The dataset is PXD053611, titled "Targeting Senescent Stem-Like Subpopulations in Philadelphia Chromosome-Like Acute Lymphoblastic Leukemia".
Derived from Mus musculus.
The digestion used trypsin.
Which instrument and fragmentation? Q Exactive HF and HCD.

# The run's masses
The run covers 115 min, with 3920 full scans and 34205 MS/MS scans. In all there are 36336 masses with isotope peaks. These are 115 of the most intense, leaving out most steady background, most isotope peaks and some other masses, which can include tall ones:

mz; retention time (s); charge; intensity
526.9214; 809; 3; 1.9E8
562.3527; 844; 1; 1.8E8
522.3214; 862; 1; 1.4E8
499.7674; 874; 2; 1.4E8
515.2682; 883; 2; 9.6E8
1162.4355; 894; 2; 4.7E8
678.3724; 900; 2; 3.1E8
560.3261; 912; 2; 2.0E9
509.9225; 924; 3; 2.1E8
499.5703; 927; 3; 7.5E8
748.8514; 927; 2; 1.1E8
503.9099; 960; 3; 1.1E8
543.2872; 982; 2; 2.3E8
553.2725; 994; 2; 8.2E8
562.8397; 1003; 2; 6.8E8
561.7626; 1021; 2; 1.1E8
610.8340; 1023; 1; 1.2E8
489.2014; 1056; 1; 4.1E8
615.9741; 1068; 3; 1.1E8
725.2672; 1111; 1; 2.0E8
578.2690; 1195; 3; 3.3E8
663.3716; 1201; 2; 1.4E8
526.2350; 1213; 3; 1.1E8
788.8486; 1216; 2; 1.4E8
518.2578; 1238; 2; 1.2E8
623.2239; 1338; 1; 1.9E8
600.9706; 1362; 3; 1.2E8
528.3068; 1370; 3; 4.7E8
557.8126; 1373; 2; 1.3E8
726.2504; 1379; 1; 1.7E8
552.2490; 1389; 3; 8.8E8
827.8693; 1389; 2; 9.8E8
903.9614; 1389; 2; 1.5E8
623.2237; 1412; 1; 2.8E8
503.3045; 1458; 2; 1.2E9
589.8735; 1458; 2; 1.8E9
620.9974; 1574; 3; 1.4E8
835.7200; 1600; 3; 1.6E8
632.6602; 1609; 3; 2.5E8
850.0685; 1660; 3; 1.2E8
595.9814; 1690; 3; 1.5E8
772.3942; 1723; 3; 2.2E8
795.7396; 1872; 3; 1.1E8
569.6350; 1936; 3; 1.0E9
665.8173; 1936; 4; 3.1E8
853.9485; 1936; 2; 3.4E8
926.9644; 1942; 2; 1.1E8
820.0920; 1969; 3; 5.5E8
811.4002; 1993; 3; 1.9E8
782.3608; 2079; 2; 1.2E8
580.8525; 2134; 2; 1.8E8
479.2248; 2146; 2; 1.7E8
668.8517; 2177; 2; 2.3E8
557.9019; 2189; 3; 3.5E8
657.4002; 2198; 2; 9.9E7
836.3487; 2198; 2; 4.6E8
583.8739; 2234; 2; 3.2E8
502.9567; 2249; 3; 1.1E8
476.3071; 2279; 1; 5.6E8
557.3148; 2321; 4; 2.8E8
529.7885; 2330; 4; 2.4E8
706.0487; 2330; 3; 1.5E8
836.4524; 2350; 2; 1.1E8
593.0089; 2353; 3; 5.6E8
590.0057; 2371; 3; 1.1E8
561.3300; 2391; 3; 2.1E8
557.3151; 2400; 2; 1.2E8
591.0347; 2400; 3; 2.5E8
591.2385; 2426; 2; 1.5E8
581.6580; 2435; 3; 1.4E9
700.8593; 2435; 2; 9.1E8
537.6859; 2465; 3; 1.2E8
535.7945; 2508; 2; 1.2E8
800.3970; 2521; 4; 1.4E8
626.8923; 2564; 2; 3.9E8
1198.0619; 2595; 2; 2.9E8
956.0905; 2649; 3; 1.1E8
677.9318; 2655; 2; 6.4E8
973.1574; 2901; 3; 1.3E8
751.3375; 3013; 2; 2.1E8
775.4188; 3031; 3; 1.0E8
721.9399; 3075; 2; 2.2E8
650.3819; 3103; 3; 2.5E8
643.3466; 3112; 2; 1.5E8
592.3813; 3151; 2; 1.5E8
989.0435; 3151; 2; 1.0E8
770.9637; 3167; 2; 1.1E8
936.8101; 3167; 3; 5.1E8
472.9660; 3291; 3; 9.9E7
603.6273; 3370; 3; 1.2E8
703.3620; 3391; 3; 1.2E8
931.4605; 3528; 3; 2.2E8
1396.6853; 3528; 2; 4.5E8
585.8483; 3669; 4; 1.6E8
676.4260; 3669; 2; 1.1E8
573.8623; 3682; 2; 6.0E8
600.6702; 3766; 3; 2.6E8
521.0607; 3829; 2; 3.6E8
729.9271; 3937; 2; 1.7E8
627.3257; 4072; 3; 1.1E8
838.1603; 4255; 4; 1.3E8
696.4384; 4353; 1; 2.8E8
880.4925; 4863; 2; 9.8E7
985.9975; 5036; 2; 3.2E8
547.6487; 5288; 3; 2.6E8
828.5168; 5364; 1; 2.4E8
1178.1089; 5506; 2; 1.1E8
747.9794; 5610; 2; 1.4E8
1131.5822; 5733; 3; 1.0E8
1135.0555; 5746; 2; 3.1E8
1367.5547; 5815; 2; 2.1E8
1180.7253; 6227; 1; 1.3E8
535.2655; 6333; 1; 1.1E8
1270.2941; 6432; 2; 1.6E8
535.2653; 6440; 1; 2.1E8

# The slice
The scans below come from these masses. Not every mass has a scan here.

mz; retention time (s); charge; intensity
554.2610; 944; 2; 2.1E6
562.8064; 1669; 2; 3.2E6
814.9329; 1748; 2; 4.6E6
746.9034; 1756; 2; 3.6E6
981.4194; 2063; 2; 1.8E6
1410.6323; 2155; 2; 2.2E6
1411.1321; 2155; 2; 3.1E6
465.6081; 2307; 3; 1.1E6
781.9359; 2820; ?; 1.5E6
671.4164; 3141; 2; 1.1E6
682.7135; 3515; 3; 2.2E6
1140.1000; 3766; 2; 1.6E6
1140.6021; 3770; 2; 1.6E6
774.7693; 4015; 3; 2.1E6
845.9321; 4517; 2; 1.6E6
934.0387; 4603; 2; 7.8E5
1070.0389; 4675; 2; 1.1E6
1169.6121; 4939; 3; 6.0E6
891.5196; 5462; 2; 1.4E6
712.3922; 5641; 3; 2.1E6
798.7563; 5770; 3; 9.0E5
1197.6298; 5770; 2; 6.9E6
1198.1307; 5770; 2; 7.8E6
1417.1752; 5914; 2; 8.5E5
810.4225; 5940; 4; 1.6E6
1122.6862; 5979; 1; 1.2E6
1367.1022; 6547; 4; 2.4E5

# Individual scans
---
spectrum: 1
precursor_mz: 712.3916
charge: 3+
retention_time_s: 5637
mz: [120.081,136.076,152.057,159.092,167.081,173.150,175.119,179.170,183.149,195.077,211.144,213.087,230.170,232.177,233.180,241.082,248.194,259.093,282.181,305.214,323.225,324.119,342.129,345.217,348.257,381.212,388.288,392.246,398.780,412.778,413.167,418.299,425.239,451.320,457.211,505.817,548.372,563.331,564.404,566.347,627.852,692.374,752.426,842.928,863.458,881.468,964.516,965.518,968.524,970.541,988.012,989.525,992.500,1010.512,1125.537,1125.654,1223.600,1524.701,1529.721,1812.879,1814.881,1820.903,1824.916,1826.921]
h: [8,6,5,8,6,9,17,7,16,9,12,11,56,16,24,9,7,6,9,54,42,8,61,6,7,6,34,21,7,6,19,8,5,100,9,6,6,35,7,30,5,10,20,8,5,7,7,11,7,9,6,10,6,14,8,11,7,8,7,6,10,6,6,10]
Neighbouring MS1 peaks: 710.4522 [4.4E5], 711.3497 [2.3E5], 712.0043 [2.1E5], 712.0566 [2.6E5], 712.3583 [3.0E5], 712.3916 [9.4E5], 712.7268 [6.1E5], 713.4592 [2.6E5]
Candidate sequences: {"(tmtpro)-SK(tmtpro)WDEEWDK(tmtpro)": "almost certain, 99%"}
Fragment assignments:
y1+: 451.320
y2+: 566.347
y3+: 752.426
y4+: 881.468
y5+: 1010.512
y6+: 1125.537
b1+: 392.246
b2++: 412.778
b3++: 505.817
b4+: 1125.654
b4++: 563.331
b5++: 627.852
b6++: 692.374
b8++: 842.928
y4-H2O+: 863.458
y5-H2O+: 992.500
immonium W: 159.092
tag ion: 305.214

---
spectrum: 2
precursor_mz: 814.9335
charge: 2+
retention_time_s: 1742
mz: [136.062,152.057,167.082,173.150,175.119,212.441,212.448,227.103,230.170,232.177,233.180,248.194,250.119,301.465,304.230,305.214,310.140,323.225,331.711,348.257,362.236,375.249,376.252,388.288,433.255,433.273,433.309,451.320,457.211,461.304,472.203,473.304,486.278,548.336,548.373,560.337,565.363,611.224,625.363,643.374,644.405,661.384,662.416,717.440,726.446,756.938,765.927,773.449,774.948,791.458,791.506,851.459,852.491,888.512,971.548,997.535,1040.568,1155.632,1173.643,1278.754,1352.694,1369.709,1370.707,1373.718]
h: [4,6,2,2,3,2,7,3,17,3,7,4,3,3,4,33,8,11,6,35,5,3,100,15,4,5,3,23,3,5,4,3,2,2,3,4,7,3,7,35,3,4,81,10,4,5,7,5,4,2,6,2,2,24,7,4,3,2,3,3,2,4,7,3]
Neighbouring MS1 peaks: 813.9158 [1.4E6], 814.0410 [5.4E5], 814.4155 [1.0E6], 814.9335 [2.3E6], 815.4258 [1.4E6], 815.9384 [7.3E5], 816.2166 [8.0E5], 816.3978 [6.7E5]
Candidate sequences: {"(tmtpro)-APST(ph)PEPNK(tmtpro)": "almost certain, 99%"}
Fragment assignments:
y1+: 451.320
y2+: 565.363
y3+: 662.416
y4+: 791.458
y5+: 888.512
b1+: 376.252
b2+: 473.304
b3+: 560.337
y1-H2O+: 433.309
y2-NH3+: 548.336
y3-H2O+: 644.405
y4-H2O+: 773.449
y6-H3PO4+: 971.548
y6-H3PO4++: 486.278
y8-H3PO4+: 1155.632
b4-H3PO4+: 643.374
a1+: 348.257
internal PE: 227.103
tag ion: 305.214

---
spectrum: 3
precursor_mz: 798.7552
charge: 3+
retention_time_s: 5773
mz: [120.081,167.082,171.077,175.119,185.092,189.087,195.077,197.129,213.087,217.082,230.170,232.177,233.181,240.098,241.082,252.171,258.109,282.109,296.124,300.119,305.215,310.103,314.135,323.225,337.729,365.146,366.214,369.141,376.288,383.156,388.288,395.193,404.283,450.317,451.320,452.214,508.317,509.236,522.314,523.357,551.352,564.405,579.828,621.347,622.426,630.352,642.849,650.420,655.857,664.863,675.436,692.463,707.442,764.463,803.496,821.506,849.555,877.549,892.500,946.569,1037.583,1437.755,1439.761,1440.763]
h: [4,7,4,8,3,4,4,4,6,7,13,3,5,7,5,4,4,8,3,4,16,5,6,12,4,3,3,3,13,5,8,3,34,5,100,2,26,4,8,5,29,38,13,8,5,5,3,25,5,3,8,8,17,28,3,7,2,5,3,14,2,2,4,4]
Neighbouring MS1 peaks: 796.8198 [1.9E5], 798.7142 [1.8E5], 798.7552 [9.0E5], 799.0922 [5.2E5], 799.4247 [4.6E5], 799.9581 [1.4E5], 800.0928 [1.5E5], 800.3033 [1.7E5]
Candidate sequences: {"(tmtpro)-VFVGGLS(ph)PDTSEEQIK(tmtpro)": "almost certain, 99%"}
Fragment assignments:
y1+: 451.320
y2+: 564.405
y3+: 692.463
y4+: 821.506
y6+: 1037.583
b1+: 404.283
b2+: 551.352
b3+: 650.420
b4+: 707.442
b5+: 764.463
b6+: 877.549
y3-NH3+: 675.436
y4-H2O+: 803.496
b7-H3PO4+: 946.569
a1+: 376.288
a2+: 523.357
a3+: 622.426
a6+: 849.555
internal TS-H2O: 171.077
internal PD-CO: 185.092
internal TS: 189.087
internal PD: 213.087
internal DT: 217.082
internal EQ-H2O: 240.098
internal EQ: 258.109
internal PDT-H2O: 296.124
internal PDT: 314.135
immonium F: 120.081
tag ion: 305.215

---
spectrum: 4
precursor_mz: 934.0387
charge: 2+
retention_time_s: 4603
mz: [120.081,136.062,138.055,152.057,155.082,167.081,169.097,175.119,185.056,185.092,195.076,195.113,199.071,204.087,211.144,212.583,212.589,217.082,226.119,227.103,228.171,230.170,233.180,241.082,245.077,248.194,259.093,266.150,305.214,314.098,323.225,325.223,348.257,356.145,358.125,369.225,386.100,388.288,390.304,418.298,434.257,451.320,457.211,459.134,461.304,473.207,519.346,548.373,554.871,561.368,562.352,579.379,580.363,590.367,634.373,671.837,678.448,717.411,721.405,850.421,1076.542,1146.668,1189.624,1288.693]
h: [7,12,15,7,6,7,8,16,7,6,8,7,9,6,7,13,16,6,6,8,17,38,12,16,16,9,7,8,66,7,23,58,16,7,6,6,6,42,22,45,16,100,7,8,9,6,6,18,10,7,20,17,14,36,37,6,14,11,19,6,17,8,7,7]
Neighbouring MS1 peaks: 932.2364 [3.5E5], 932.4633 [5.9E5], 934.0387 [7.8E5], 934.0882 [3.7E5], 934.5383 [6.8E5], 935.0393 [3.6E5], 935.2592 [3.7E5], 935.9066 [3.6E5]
Candidate sequences: {"(tmtpro)-ITDSPEEIVQK(tmtpro)": "almost certain, 99%"}
Fragment assignments:
y1+: 451.320
y2+: 579.379
y3+: 678.448
y7+: 1146.668
b1+: 418.298
b2+: 519.346
b3+: 634.373
b4+: 721.405
b7+: 1076.542
b8+: 1189.624
b9+: 1288.693
y2-H2O+: 561.368
y2-NH3+: 562.352
a1+: 390.304
internal PEE: 356.145
tag ion: 305.214

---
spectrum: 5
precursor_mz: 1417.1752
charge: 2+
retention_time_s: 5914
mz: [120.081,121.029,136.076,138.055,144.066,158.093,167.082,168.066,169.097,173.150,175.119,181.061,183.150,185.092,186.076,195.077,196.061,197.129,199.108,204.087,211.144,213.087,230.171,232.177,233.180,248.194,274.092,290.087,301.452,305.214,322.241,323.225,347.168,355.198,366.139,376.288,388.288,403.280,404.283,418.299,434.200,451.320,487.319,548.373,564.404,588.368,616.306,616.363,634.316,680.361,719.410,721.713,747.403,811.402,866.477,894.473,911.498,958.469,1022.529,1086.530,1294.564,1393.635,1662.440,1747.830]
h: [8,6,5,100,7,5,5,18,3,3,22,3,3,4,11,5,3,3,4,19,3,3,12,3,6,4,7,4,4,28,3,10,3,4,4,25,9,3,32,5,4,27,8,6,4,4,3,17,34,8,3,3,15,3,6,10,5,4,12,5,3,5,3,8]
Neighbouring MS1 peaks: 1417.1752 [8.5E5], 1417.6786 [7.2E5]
Candidate sequences: {"(tmtpro)-VM(ox)EMFQPSAVVLQC(cam)GSDSLSGDR": "highly likely, 95%", "(tmtpro)-VMEM(ox)FQPSAVVLQC(cam)GSDSLSGDR": "less likely, 5%"}
Fragment assignments (top candidate):
y1+: 175.119
y3+: 347.168
y4+: 434.200
y6+: 634.316
y12+: 1294.564
y13+: 1393.635
y17+: 1747.830
b1+: 404.283
b3+: 680.361
b4+: 811.402
b5+: 958.469
b6+: 1086.530
y1-NH3+: 158.093
y6-H2O+: 616.306
b2-CH4SO+: 487.319
b3-CH4SO+: 616.363
b4-CH4SO+: 747.403
b5-CH4SO+: 894.473
b6-CH4SO+: 1022.529
a1+: 376.288
internal PSAV: 355.198
immonium F: 120.081
tag ion: 305.214

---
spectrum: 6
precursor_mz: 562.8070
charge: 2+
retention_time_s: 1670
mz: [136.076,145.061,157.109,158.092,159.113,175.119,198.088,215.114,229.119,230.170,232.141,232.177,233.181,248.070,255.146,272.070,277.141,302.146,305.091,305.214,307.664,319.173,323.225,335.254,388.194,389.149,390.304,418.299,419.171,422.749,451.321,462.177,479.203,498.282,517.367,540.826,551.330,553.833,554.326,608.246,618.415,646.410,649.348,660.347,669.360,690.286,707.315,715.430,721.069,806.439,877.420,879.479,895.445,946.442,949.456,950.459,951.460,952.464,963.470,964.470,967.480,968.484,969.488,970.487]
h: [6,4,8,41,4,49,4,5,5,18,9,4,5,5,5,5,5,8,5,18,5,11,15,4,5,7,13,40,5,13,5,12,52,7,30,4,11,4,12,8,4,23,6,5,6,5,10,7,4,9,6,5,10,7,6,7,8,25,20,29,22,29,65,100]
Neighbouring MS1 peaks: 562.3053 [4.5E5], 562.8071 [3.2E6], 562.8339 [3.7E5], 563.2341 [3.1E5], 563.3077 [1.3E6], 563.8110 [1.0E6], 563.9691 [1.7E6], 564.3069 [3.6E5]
Candidate sequences: {"(tmtpro)-LVEC(cam)SGR": "almost certain, 99%"}
Fragment assignments:
y1+: 175.119
y2+: 232.141
y3+: 319.173
y4+: 479.203
y5+: 608.246
y6+: 707.315
b1+: 418.299
b2+: 517.367
b3+: 646.410
b4+: 806.439
y1-H2O+: 157.109
y1-NH3+: 158.092
y2-NH3+: 215.114
y3-NH3+: 302.146
y4-NH3+: 462.177
y6-NH3+: 690.286
a1+: 390.304
a3+: 618.415
internal C(cam)SG: 305.091
internal VEC(cam): 389.149
tag ion: 305.214

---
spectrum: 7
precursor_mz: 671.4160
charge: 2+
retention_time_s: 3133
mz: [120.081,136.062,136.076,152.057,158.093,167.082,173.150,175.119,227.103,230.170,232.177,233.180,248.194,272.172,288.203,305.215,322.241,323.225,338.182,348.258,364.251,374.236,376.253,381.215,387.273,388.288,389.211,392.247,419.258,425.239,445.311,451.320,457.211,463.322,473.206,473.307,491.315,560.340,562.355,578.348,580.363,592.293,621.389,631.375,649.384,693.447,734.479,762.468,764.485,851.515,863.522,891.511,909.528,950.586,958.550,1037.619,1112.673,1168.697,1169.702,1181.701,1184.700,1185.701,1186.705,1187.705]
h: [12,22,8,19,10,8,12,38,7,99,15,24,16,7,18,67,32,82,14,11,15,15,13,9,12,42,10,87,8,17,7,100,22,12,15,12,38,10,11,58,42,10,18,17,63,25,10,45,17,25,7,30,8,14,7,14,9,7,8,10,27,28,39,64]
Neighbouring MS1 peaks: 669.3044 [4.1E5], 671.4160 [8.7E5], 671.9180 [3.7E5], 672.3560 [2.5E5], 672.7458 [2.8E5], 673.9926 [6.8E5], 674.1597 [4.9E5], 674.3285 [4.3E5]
Candidate sequences: {"(tmtpro)-SVSALEK(tmtpro)": "almost certain, 99%"}
Fragment assignments:
y1+: 451.320
y2+: 580.363
y3+: 693.447
y4+: 764.485
y5+: 851.515
y6+: 950.586
b1+: 392.247
b2+: 491.315
b3+: 578.348
b4+: 649.384
b5+: 762.468
b6+: 891.511
y2-H2O+: 562.355
y4-NH3++: 374.236
b2-H2O+: 473.307
b3-H2O+: 560.340
b4-H2O+: 631.375
a1+: 364.251
a2+: 463.322
a4+: 621.389
a6+: 863.522
tag ion: 305.215

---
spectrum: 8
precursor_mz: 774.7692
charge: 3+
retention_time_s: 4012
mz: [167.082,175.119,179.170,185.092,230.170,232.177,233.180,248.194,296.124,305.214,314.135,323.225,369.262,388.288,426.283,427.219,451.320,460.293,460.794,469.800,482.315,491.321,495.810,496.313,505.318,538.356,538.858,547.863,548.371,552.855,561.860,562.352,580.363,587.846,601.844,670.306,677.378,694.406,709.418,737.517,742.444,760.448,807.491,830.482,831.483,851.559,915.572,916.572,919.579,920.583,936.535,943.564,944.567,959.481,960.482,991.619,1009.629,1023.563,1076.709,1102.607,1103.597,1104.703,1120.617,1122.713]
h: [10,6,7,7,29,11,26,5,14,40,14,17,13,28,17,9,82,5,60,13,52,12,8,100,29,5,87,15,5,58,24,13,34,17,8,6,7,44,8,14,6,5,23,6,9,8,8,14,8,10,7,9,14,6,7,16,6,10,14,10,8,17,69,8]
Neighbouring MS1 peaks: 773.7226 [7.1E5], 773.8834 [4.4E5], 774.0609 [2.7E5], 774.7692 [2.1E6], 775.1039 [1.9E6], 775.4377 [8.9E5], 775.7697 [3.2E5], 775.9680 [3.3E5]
Candidate sequences: unidentified

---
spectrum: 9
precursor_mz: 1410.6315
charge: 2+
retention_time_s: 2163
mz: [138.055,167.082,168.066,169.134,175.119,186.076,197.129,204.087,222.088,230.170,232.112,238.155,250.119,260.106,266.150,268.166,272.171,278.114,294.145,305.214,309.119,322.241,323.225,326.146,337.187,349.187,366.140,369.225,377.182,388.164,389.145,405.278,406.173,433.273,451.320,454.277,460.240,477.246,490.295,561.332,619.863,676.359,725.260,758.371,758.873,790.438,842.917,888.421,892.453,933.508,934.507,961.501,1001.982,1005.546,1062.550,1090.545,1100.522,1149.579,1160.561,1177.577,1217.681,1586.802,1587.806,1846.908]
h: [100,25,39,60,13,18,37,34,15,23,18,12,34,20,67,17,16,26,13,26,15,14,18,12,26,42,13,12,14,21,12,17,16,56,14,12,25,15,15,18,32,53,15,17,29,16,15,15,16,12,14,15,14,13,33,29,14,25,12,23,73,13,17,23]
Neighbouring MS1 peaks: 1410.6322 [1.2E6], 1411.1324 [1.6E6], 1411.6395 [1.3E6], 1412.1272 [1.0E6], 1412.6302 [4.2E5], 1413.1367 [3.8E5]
Candidate sequences: {"(tmtpro)-QGADREESPM(ox)TGVC(cam)VQQS(ph)PVASS": "highly likely, 90%"}
Fragment assignments:
y5+: 460.240
b1+: 433.273
b2+: 490.295
b3+: 561.332
b4+: 676.359
b6+: 961.501
b7+: 1090.545
b8+: 1177.577
b8-NH3+: 1160.561
a1+: 405.278
a6+: 933.508
a7+: 1062.550
a8+: 1149.579
tag ion: 305.214

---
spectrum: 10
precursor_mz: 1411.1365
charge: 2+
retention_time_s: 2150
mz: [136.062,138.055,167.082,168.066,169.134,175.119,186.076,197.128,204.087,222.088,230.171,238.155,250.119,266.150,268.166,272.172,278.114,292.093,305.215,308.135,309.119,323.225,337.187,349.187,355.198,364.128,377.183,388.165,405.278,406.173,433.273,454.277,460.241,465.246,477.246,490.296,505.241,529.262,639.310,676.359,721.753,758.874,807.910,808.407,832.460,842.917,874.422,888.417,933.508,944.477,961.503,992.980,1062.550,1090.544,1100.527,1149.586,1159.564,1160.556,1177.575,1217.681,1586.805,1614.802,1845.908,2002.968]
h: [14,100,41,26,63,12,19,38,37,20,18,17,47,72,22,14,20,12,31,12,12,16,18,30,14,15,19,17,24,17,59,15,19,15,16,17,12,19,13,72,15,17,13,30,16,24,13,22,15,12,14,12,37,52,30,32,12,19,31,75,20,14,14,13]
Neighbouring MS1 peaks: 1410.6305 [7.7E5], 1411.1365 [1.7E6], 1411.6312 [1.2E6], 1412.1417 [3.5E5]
Candidate sequences: {"(tmtpro)-QGADREESPM(ox)TGVC(cam)VQQS(ph)PVASS picked at isotope +1": "more likely than not, 80%"}
Fragment assignments:
y5+: 460.241
b1+: 433.273
b2+: 490.296
b4+: 676.359
b5+: 832.460
b6+: 961.503
b7+: 1090.544
b8+: 1177.575
y6-H3PO4+: 529.262
b6-NH3+: 944.477
b8-H2O+: 1159.564
b8-NH3+: 1160.556
b13-CH4SO+: 1614.802
a1+: 405.278
a6+: 933.508
a7+: 1062.550
a8+: 1149.586
internal PVA: 268.166
internal PVAS: 355.198
internal S(ph)PV: 364.128
internal C(cam)VQ: 388.165
tag ion: 305.215

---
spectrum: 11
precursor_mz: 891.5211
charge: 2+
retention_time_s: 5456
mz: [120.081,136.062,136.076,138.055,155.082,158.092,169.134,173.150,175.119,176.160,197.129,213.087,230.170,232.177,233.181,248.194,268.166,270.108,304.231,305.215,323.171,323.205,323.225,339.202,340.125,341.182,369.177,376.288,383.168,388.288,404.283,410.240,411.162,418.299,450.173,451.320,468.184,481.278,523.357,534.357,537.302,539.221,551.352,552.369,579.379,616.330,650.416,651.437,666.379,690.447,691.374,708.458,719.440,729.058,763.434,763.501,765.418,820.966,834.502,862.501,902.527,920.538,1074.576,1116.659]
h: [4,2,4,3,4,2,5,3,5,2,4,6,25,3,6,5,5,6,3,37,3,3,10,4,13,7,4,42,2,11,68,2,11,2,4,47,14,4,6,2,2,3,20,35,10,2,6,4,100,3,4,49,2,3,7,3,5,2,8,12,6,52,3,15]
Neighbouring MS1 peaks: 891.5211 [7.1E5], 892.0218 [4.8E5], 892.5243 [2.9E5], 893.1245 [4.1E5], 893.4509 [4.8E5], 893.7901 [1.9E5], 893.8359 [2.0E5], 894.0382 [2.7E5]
Candidate sequences: {"(tmtpro)-VFDPVPDGVTK(tmtpro)": "almost certain, 99%"}
Fragment assignments:
y1+: 451.320
y2+: 552.369
y3+: 651.437
y4+: 708.458
y6+: 920.538
y8+: 1116.659
b1+: 404.283
b2+: 551.352
b3+: 666.379
b4+: 763.434
b5+: 862.501
b7+: 1074.576
y2-H2O+: 534.357
y4-H2O+: 690.447
y6-H2O+: 902.527
a1+: 376.288
a2+: 523.357
a5+: 834.502
internal PV-CO: 169.134
internal PV: 197.129
internal DP: 213.087
internal PDG: 270.108
internal VPDG: 369.177
immonium F: 120.081
tag ion: 305.215

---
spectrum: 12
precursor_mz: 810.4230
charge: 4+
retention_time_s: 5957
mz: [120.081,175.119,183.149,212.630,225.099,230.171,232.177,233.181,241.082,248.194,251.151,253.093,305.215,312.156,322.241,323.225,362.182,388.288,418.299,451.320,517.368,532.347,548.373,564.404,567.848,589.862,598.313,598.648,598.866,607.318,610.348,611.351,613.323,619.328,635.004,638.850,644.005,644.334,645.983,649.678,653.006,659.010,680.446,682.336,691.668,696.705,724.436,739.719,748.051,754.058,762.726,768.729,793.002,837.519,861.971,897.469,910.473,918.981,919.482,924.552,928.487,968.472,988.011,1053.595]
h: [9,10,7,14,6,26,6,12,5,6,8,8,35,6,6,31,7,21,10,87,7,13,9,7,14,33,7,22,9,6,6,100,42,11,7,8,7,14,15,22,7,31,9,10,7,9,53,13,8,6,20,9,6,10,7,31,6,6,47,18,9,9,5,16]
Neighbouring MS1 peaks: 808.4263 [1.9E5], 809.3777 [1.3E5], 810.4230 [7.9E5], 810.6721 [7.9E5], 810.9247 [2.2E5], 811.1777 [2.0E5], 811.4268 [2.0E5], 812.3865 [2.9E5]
Candidate sequences: {"(tmtpro)-RK(tmtpro)TS(ph)DANETEDHLESLIC(cam)K(tmtpro)": "more likely than not, 80%", "(tmtpro)-RK(tmtpro)T(ph)SDANETEDHLESLIC(cam)K(tmtpro)": "less likely, 20%"}
Fragment assignments (top candidate):
y1+: 451.320
y2+: 611.351
y3+: 724.436
y4+: 837.519
y5+: 924.552
y6+: 1053.595
b5++: 638.850
b11++: 968.472
b11+++: 645.983
b12+++: 691.668
b4-H3PO4++: 532.347
b5-H3PO4++: 589.862
b10-H3PO4++: 861.971
b11-H3PO4++: 919.482
b12-H3PO4++: 988.011
internal DH-CO: 225.099
internal HL: 251.151
internal DH: 253.093
tag ion: 305.215

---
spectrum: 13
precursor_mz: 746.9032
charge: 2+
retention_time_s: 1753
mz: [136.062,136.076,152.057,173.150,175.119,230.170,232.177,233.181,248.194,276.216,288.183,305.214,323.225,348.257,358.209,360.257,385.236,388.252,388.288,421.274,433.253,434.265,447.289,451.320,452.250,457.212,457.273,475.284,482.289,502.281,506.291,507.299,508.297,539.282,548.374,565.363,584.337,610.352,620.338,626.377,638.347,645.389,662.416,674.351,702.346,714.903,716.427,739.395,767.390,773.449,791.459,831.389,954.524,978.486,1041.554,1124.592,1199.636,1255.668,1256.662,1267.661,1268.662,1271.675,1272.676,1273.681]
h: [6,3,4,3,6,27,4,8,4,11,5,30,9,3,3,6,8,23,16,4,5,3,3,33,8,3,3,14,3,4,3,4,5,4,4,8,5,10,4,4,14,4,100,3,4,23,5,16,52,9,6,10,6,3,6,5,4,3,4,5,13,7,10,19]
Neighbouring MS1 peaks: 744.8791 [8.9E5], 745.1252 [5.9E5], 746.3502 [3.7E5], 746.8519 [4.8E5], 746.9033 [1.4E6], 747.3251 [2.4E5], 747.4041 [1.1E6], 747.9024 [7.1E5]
Candidate sequences: {"(tmtpro)-M(ox)SYEPNK(tmtpro)": "almost certain, 99%"}
Fragment assignments:
y1+: 451.320
y2+: 565.363
y3+: 662.416
y4+: 791.459
y5+: 954.524
y6+: 1041.554
b1+: 452.250
b2+: 539.282
b3+: 702.346
b4+: 831.389
y3-NH3+: 645.389
y4-H2O+: 773.449
b2-CH4SO+: 475.284
b3-CH4SO+: 638.347
b4-CH4SO+: 767.390
b6-CH4SO+: 978.486
a3+: 674.351
parent-CH4SO++: 714.903
immonium Y: 136.076
tag ion: 305.214

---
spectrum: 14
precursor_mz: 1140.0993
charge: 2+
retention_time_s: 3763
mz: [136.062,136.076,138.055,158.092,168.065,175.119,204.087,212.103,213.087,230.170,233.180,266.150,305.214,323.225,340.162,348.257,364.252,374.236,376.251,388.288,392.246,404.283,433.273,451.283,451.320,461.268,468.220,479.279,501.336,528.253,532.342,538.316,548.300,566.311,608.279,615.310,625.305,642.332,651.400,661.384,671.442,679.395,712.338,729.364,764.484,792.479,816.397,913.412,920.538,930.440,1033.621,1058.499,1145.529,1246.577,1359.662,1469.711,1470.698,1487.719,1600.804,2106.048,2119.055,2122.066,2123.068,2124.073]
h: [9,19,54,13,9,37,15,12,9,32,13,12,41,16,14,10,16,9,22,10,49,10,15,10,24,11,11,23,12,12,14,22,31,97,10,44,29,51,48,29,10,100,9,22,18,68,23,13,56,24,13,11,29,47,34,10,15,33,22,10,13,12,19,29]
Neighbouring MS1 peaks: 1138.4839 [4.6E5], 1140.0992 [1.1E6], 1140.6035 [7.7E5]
Candidate sequences: {"(tmtpro)-SSSLIQLTSQNSSPNQQR": "almost certain, 99%"}
Fragment assignments:
y1+: 175.119
y5+: 642.332
y6+: 729.364
y7+: 816.397
y8+: 930.440
y9+: 1058.499
y10+: 1145.529
y11+: 1246.577
y12+: 1359.662
y13+: 1487.719
y14+: 1600.804
b1+: 392.246
b2+: 479.279
b3+: 566.311
b4+: 679.395
b5+: 792.479
b6+: 920.538
b7+: 1033.621
y1-NH3+: 158.092
y4-NH3+: 528.253
y5-NH3+: 625.305
y6-NH3+: 712.338
y8-NH3+: 913.412
y13-H2O+: 1469.711
y13-NH3+: 1470.698
b2-H2O+: 461.268
b3-H2O+: 548.300
b4-H2O+: 661.384
a1+: 364.252
a2+: 451.283
a3+: 538.316
a4+: 651.400
a5+: 764.484
internal PN: 212.103
internal PNQ: 340.162
internal PNQQ: 468.220
tag ion: 305.214

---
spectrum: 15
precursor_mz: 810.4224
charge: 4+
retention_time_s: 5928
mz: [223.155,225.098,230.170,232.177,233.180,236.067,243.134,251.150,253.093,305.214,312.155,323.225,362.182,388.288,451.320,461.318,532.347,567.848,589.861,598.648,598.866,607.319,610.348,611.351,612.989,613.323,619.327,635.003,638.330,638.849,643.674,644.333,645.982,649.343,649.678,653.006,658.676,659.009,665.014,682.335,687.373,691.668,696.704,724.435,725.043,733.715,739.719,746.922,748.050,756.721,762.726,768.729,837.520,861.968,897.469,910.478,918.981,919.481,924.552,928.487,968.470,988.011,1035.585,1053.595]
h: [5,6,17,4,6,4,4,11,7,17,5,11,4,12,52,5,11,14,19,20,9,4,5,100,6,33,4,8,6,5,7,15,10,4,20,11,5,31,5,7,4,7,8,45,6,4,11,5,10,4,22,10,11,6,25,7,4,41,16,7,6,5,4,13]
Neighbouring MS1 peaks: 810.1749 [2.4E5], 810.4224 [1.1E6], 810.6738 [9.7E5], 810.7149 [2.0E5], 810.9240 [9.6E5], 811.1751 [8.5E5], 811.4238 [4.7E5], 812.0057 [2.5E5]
Candidate sequences: {"(tmtpro)-RK(tmtpro)TS(ph)DANETEDHLESLIC(cam)K(tmtpro)": "more likely than not, 70%", "(tmtpro)-RK(tmtpro)T(ph)SDANETEDHLESLIC(cam)K(tmtpro)": "less likely, 30%"}
Fragment assignments (top candidate):
y1+: 451.320
y2+: 611.351
y3+: 724.435
y4+: 837.520
y5+: 924.552
y6+: 1053.595
b1+: 461.318
b5++: 638.849
b11++: 968.470
b11+++: 645.982
b12+++: 691.668
y6-H2O+: 1035.585
b4-H3PO4++: 532.347
b5-H3PO4++: 589.861
b8-H3PO4++: 746.922
b10-H3PO4++: 861.968
b11-H3PO4++: 919.481
b12-H3PO4++: 988.011
internal HL-CO: 223.155
internal DH-CO: 225.098
internal LE: 243.134
internal HL: 251.150
internal DH: 253.093
tag ion: 305.214

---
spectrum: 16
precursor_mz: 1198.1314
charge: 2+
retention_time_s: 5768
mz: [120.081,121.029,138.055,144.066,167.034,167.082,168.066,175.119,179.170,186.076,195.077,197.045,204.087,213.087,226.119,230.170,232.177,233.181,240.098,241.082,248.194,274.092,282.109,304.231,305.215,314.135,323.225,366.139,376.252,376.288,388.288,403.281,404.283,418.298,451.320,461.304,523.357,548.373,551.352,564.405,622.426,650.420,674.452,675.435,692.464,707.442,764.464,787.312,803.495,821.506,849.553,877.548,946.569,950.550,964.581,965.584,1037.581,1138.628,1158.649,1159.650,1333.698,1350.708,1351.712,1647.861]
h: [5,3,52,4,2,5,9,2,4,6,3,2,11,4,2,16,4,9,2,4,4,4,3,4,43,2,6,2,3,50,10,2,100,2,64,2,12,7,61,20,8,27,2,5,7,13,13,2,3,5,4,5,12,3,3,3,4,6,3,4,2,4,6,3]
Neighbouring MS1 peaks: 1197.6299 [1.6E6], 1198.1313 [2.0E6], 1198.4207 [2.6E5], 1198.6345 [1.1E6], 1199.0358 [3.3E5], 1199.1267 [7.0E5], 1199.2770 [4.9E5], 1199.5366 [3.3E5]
Candidate sequences: {"(tmtpro)-VFVGGLS(ph)PDTSEEQIK(tmtpro) picked at isotope +1": "almost certain, 99%"}
Fragment assignments:
y1+: 451.320
y2+: 564.405
y3+: 692.464
y4+: 821.506
y5+: 950.550
y6+: 1037.581
y7+: 1138.628
y9+: 1350.708
b1+: 404.283
b2+: 551.352
b3+: 650.420
b4+: 707.442
b5+: 764.464
b6+: 877.548
y3-H2O+: 674.452
y3-NH3+: 675.435
y4-H2O+: 803.495
b7-H3PO4+: 946.569
b9-H3PO4+: 1158.649
a1+: 376.288
a2+: 523.357
a3+: 622.426
a6+: 849.553
internal PD: 213.087
internal PDT: 314.135
immonium F: 120.081
tag ion: 305.215
b9-H3PO4+ isotope: 1159.650
y9+ isotope: 1351.712

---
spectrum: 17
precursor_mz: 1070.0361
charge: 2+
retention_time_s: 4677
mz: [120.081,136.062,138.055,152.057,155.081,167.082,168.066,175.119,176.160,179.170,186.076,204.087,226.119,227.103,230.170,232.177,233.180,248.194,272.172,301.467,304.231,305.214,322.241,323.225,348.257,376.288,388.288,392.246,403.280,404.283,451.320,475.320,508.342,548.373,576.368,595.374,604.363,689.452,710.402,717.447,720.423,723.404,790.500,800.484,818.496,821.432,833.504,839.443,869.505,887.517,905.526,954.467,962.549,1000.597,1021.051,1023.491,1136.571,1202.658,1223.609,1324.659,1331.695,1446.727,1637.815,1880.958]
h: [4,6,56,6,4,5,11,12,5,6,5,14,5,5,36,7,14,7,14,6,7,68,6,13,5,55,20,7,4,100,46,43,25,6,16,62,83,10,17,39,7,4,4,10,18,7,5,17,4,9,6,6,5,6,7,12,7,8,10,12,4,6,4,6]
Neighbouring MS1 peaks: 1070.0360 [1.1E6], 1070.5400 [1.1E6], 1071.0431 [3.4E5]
Candidate sequences: {"(tmtpro)-AVELTSLS(ph)DEDSGK(tmtpro)": "more likely than not, 80%", "(tmtpro)-VAELTSLS(ph)DEDSGK(tmtpro)": "less likely, 20%"}
Fragment assignments (top candidate):
y1+: 451.320
y2+: 508.342
y3+: 595.374
y4+: 710.402
y5+: 839.443
y6+: 954.467
b2+: 475.320
b3+: 604.363
b4+: 717.447
b5+: 818.496
b6+: 905.526
y5-H2O+: 821.432
y7-H3PO4+: 1023.491
y8-H3PO4+: 1136.571
y9-H3PO4+: 1223.609
y10-H3PO4+: 1324.659
b5-H2O+: 800.484
b6-H2O+: 887.517
b7-H2O+: 1000.597
b9-H3PO4+: 1202.658
b10-H3PO4+: 1331.695
b11-H3PO4+: 1446.727
a1+: 348.257
a3+: 576.368
a4+: 689.452
a5+: 790.500
parent-H3PO4++: 1021.051
tag ion: 305.214

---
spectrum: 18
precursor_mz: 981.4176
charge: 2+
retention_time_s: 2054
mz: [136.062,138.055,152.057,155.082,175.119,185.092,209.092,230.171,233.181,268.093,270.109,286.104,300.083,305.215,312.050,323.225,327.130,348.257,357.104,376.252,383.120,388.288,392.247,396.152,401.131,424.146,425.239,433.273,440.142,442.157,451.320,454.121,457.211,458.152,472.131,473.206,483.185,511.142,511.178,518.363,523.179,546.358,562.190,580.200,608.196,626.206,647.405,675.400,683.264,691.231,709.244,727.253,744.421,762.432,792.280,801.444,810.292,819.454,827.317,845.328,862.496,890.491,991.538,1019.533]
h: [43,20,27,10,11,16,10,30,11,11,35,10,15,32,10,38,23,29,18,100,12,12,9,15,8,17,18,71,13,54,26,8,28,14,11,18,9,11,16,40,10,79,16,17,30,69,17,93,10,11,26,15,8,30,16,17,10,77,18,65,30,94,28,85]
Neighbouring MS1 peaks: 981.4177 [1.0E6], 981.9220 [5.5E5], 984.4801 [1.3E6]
Candidate sequences: {"(tmtpro)-AGDC(cam)LVAC(cam)EGEC(cam)C(cam)R picked at isotope +1": "about even, 40%"}
Fragment assignments:
y1+: 175.119
y6+: 810.292
b1+: 376.252
b2+: 433.273
y6-H2O+: 792.280
a1+: 348.257
tag ion: 305.215

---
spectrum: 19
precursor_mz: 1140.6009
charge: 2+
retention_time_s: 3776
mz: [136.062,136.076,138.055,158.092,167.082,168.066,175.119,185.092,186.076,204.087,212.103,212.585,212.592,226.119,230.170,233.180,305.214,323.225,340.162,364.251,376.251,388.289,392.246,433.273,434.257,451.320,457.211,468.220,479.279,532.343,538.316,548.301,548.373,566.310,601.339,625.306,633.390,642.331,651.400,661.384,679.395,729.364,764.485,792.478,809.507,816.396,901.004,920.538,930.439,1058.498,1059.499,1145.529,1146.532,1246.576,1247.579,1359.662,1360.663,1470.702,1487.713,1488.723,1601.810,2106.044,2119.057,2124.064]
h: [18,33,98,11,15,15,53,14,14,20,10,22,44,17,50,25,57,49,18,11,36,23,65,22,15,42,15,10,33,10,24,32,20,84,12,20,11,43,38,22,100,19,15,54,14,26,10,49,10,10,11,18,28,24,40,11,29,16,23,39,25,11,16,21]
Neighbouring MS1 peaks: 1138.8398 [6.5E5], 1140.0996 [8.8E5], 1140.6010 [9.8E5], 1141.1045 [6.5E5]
Candidate sequences: {"(tmtpro)-SSSLIQLTSQNSSPNQQR picked at isotope +1": "almost certain, 99%"}
Fragment assignments:
y1+: 175.119
y5+: 642.331
y6+: 729.364
y7+: 816.396
y8+: 930.439
y9+: 1058.498
y10+: 1145.529
y11+: 1246.576
y12+: 1359.662
y13+: 1487.713
b1+: 392.246
b2+: 479.279
b3+: 566.310
b4+: 679.395
b5+: 792.478
b6+: 920.538
y1-NH3+: 158.092
y5-NH3+: 625.306
y13-NH3+: 1470.702
b3-H2O+: 548.301
b4-H2O+: 661.384
a1+: 364.251
a3+: 538.316
a4+: 651.400
a5+: 764.485
internal SP-H2O: 167.082
internal SP: 185.092
internal PN: 212.103
internal PNQ: 340.162
internal PNQQ: 468.220
tag ion: 305.214
y9+ isotope: 1059.499
y10+ isotope: 1146.532
y11+ isotope: 1247.579
y12+ isotope: 1360.663
y13+ isotope: 1488.723

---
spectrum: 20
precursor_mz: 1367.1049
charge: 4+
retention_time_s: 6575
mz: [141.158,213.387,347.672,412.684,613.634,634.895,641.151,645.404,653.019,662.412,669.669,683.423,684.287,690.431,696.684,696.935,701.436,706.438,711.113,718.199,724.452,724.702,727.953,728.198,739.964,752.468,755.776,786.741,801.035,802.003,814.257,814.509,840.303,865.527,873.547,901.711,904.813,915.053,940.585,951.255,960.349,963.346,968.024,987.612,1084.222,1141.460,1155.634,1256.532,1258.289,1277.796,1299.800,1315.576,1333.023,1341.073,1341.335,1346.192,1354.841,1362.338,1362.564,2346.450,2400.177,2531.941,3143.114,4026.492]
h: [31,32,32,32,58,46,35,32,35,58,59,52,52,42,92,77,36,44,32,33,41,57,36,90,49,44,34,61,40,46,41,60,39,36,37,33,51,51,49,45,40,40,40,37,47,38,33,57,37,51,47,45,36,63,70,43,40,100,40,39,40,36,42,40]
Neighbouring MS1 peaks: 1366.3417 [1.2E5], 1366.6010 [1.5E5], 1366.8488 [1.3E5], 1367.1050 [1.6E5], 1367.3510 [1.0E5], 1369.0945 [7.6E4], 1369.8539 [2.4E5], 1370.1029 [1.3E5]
Candidate sequences: unidentified

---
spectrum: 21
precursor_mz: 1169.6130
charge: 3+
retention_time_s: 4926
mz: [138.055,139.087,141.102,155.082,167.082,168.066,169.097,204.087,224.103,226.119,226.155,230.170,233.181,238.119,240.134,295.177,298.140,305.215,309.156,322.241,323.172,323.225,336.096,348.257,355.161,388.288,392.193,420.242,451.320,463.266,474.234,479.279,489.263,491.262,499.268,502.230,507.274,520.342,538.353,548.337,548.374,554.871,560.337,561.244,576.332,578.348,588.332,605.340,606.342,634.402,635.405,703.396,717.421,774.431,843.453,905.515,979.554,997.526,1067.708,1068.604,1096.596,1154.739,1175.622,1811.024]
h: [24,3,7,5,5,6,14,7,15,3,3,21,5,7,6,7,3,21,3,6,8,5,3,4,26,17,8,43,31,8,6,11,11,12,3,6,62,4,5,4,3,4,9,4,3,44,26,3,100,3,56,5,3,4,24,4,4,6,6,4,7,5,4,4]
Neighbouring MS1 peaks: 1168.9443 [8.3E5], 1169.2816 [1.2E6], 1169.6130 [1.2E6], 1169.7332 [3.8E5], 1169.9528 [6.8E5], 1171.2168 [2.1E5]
Candidate sequences: {"(tmtpro)-DSVPAS(ph)PGVPAADFPAETEQSK(tmtpro)PSK(tmtpro) picked at isotope +2": "almost certain, 99%"}
Fragment assignments:
y1+: 451.320
y2+: 538.353
y3+: 635.405
y4+: 1067.708
y5+: 1154.739
y11++: 905.515
b1+: 420.242
b2+: 507.274
b3+: 606.342
b4+: 703.396
b5+: 774.431
y2-H2O+: 520.342
b2-H2O+: 489.263
b3-H2O+: 588.332
b6-H3PO4+: 843.453
b8-H3PO4+: 997.526
b9-H3PO4+: 1096.596
a2+: 479.279
a3+: 578.348
internal PA-CO: 141.102
internal PG: 155.082
internal PA: 169.097
internal PAA: 240.134
internal PAE: 298.140
internal PAS(ph): 336.096
internal PAAD: 355.161
internal PAADF: 502.230
tag ion: 305.215

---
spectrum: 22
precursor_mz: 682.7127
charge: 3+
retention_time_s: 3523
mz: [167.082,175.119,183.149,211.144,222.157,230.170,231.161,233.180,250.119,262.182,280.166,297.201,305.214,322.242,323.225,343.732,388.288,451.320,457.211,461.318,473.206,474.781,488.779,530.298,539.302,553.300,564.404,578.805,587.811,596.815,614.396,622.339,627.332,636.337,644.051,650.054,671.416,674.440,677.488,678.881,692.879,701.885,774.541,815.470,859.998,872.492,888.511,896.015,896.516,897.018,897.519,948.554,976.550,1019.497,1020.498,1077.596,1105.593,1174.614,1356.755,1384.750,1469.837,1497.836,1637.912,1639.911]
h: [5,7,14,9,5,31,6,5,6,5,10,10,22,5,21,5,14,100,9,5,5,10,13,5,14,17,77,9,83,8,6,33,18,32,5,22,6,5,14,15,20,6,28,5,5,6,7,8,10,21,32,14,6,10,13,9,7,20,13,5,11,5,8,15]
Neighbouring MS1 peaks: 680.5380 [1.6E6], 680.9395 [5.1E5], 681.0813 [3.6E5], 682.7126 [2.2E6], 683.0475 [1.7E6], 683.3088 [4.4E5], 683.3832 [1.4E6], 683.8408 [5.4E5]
Candidate sequences: {"(tmtpro)-RVAGGSGSES(ph)PLLK(tmtpro)": "almost certain, 99%"}
Fragment assignments:
y1+: 451.320
y2+: 564.404
y3+: 677.488
y4+: 774.541
b1+: 461.318
b1++: 231.161
b8+: 976.550
b8++: 488.779
b9+: 1105.593
b9++: 553.300
b3-NH3+: 614.396
b4-NH3+: 671.416
b6-NH3+: 815.470
b7-NH3+: 872.492
b10-H3PO4+: 1174.614
b10-H3PO4++: 587.811
b11-H3PO4++: 636.337
b12-H3PO4+: 1384.750
b12-H3PO4++: 692.879
b13-H3PO4+: 1497.836
a8+: 948.554
a9+: 1077.596
parent-H3PO4+++: 650.054
internal PL-CO: 183.149
internal PL: 211.144
tag ion: 305.214

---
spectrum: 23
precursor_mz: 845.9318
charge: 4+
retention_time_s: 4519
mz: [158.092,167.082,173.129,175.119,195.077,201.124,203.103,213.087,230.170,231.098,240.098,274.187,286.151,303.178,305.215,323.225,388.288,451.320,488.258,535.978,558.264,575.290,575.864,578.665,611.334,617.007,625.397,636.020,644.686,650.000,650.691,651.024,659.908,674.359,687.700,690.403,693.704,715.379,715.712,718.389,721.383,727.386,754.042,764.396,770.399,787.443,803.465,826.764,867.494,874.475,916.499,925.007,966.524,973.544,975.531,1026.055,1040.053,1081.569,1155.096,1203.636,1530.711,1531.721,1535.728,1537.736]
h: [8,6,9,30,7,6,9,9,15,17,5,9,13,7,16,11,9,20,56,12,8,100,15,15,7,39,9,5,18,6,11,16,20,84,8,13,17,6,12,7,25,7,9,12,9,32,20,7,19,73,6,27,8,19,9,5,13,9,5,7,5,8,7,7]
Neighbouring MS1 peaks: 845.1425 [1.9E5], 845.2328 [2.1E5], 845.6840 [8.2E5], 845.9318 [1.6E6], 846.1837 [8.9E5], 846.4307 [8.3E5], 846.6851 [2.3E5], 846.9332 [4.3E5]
Candidate sequences: {"(tmtpro)-K(tmtpro)RQEVS(ph)GTEQDTETEVSLVSGQQR picked at isotope +1": "highly likely, 90%", "(tmtpro)-K(tmtpro)RQEVSGT(ph)EQDTETEVSLVSGQQR picked at isotope +1": "less likely, 5%"}
Fragment assignments (top candidate):
y1+: 175.119
y2+: 303.178
y4+: 488.258
y5+: 575.290
y6+: 674.359
y7+: 787.443
y8+: 874.475
y9+: 973.544
y11+: 1203.636
b4++: 575.864
b5++: 625.397
y1-NH3+: 158.092
y2-NH3+: 286.151
y5-NH3+: 558.264
y14-NH3+: 1531.721
b6-H3PO4++: 659.908
b9-H3PO4++: 803.465
b10-H3PO4++: 867.494
b11-H3PO4++: 925.007
b12-H3PO4++: 975.531
b13-H3PO4++: 1040.053
b15-H3PO4++: 1155.096
internal SL-CO: 173.129
internal SL: 201.124
internal TE-CO: 203.103
internal TE-H2O: 213.087
internal TE: 231.098
tag ion: 305.215

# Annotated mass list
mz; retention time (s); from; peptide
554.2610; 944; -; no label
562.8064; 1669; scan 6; (tmtpro)-LVEC(cam)SGR
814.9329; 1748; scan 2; (tmtpro)-APST(ph)PEPNK(tmtpro)
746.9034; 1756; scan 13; (tmtpro)-M(ox)SYEPNK(tmtpro)
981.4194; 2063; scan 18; (tmtpro)-AGDC(cam)LVAC(cam)EGEC(cam)C(cam)R picked at isotope +1 (only a guess)
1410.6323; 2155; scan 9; (tmtpro)-QGADREESPM(ox)TGVC(cam)VQQS(ph)PVASS
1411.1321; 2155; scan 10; (tmtpro)-QGADREESPM(ox)TGVC(cam)VQQS(ph)PVASS picked at isotope +1 (uncertain)
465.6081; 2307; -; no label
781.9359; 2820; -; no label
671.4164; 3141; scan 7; (tmtpro)-SVSALEK(tmtpro)
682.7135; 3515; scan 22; (tmtpro)-RVAGGSGSES(ph)PLLK(tmtpro)
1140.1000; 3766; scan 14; (tmtpro)-SSSLIQLTSQNSSPNQQR
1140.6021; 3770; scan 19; (tmtpro)-SSSLIQLTSQNSSPNQQR picked at isotope +1
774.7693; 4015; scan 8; no label
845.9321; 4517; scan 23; (tmtpro)-K(tmtpro)RQEVS(ph)GTEQDTETEVSLVSGQQR picked at isotope +1 (site uncertain)
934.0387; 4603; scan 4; (tmtpro)-ITDSPEEIVQK(tmtpro)
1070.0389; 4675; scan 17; (tmtpro)-AVELTSLS(ph)DEDSGK(tmtpro) (uncertain)
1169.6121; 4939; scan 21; (tmtpro)-DSVPAS(ph)PGVPAADFPAETEQSK(tmtpro)PSK(tmtpro) picked at isotope +2
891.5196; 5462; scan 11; (tmtpro)-VFDPVPDGVTK(tmtpro)
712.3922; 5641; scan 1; (tmtpro)-SK(tmtpro)WDEEWDK(tmtpro)
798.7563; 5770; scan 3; (tmtpro)-VFVGGLS(ph)PDTSEEQIK(tmtpro)
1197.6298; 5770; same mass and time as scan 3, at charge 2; (tmtpro)-VFVGGLS(ph)PDTSEEQIK(tmtpro)
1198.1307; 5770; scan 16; (tmtpro)-VFVGGLS(ph)PDTSEEQIK(tmtpro) picked at isotope +1
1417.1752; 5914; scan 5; (tmtpro)-VM(ox)EMFQPSAVVLQC(cam)GSDSLSGDR (site uncertain)
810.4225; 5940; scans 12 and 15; (tmtpro)-RK(tmtpro)TS(ph)DANETEDHLESLIC(cam)K(tmtpro) (site uncertain)
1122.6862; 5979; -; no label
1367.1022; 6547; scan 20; no label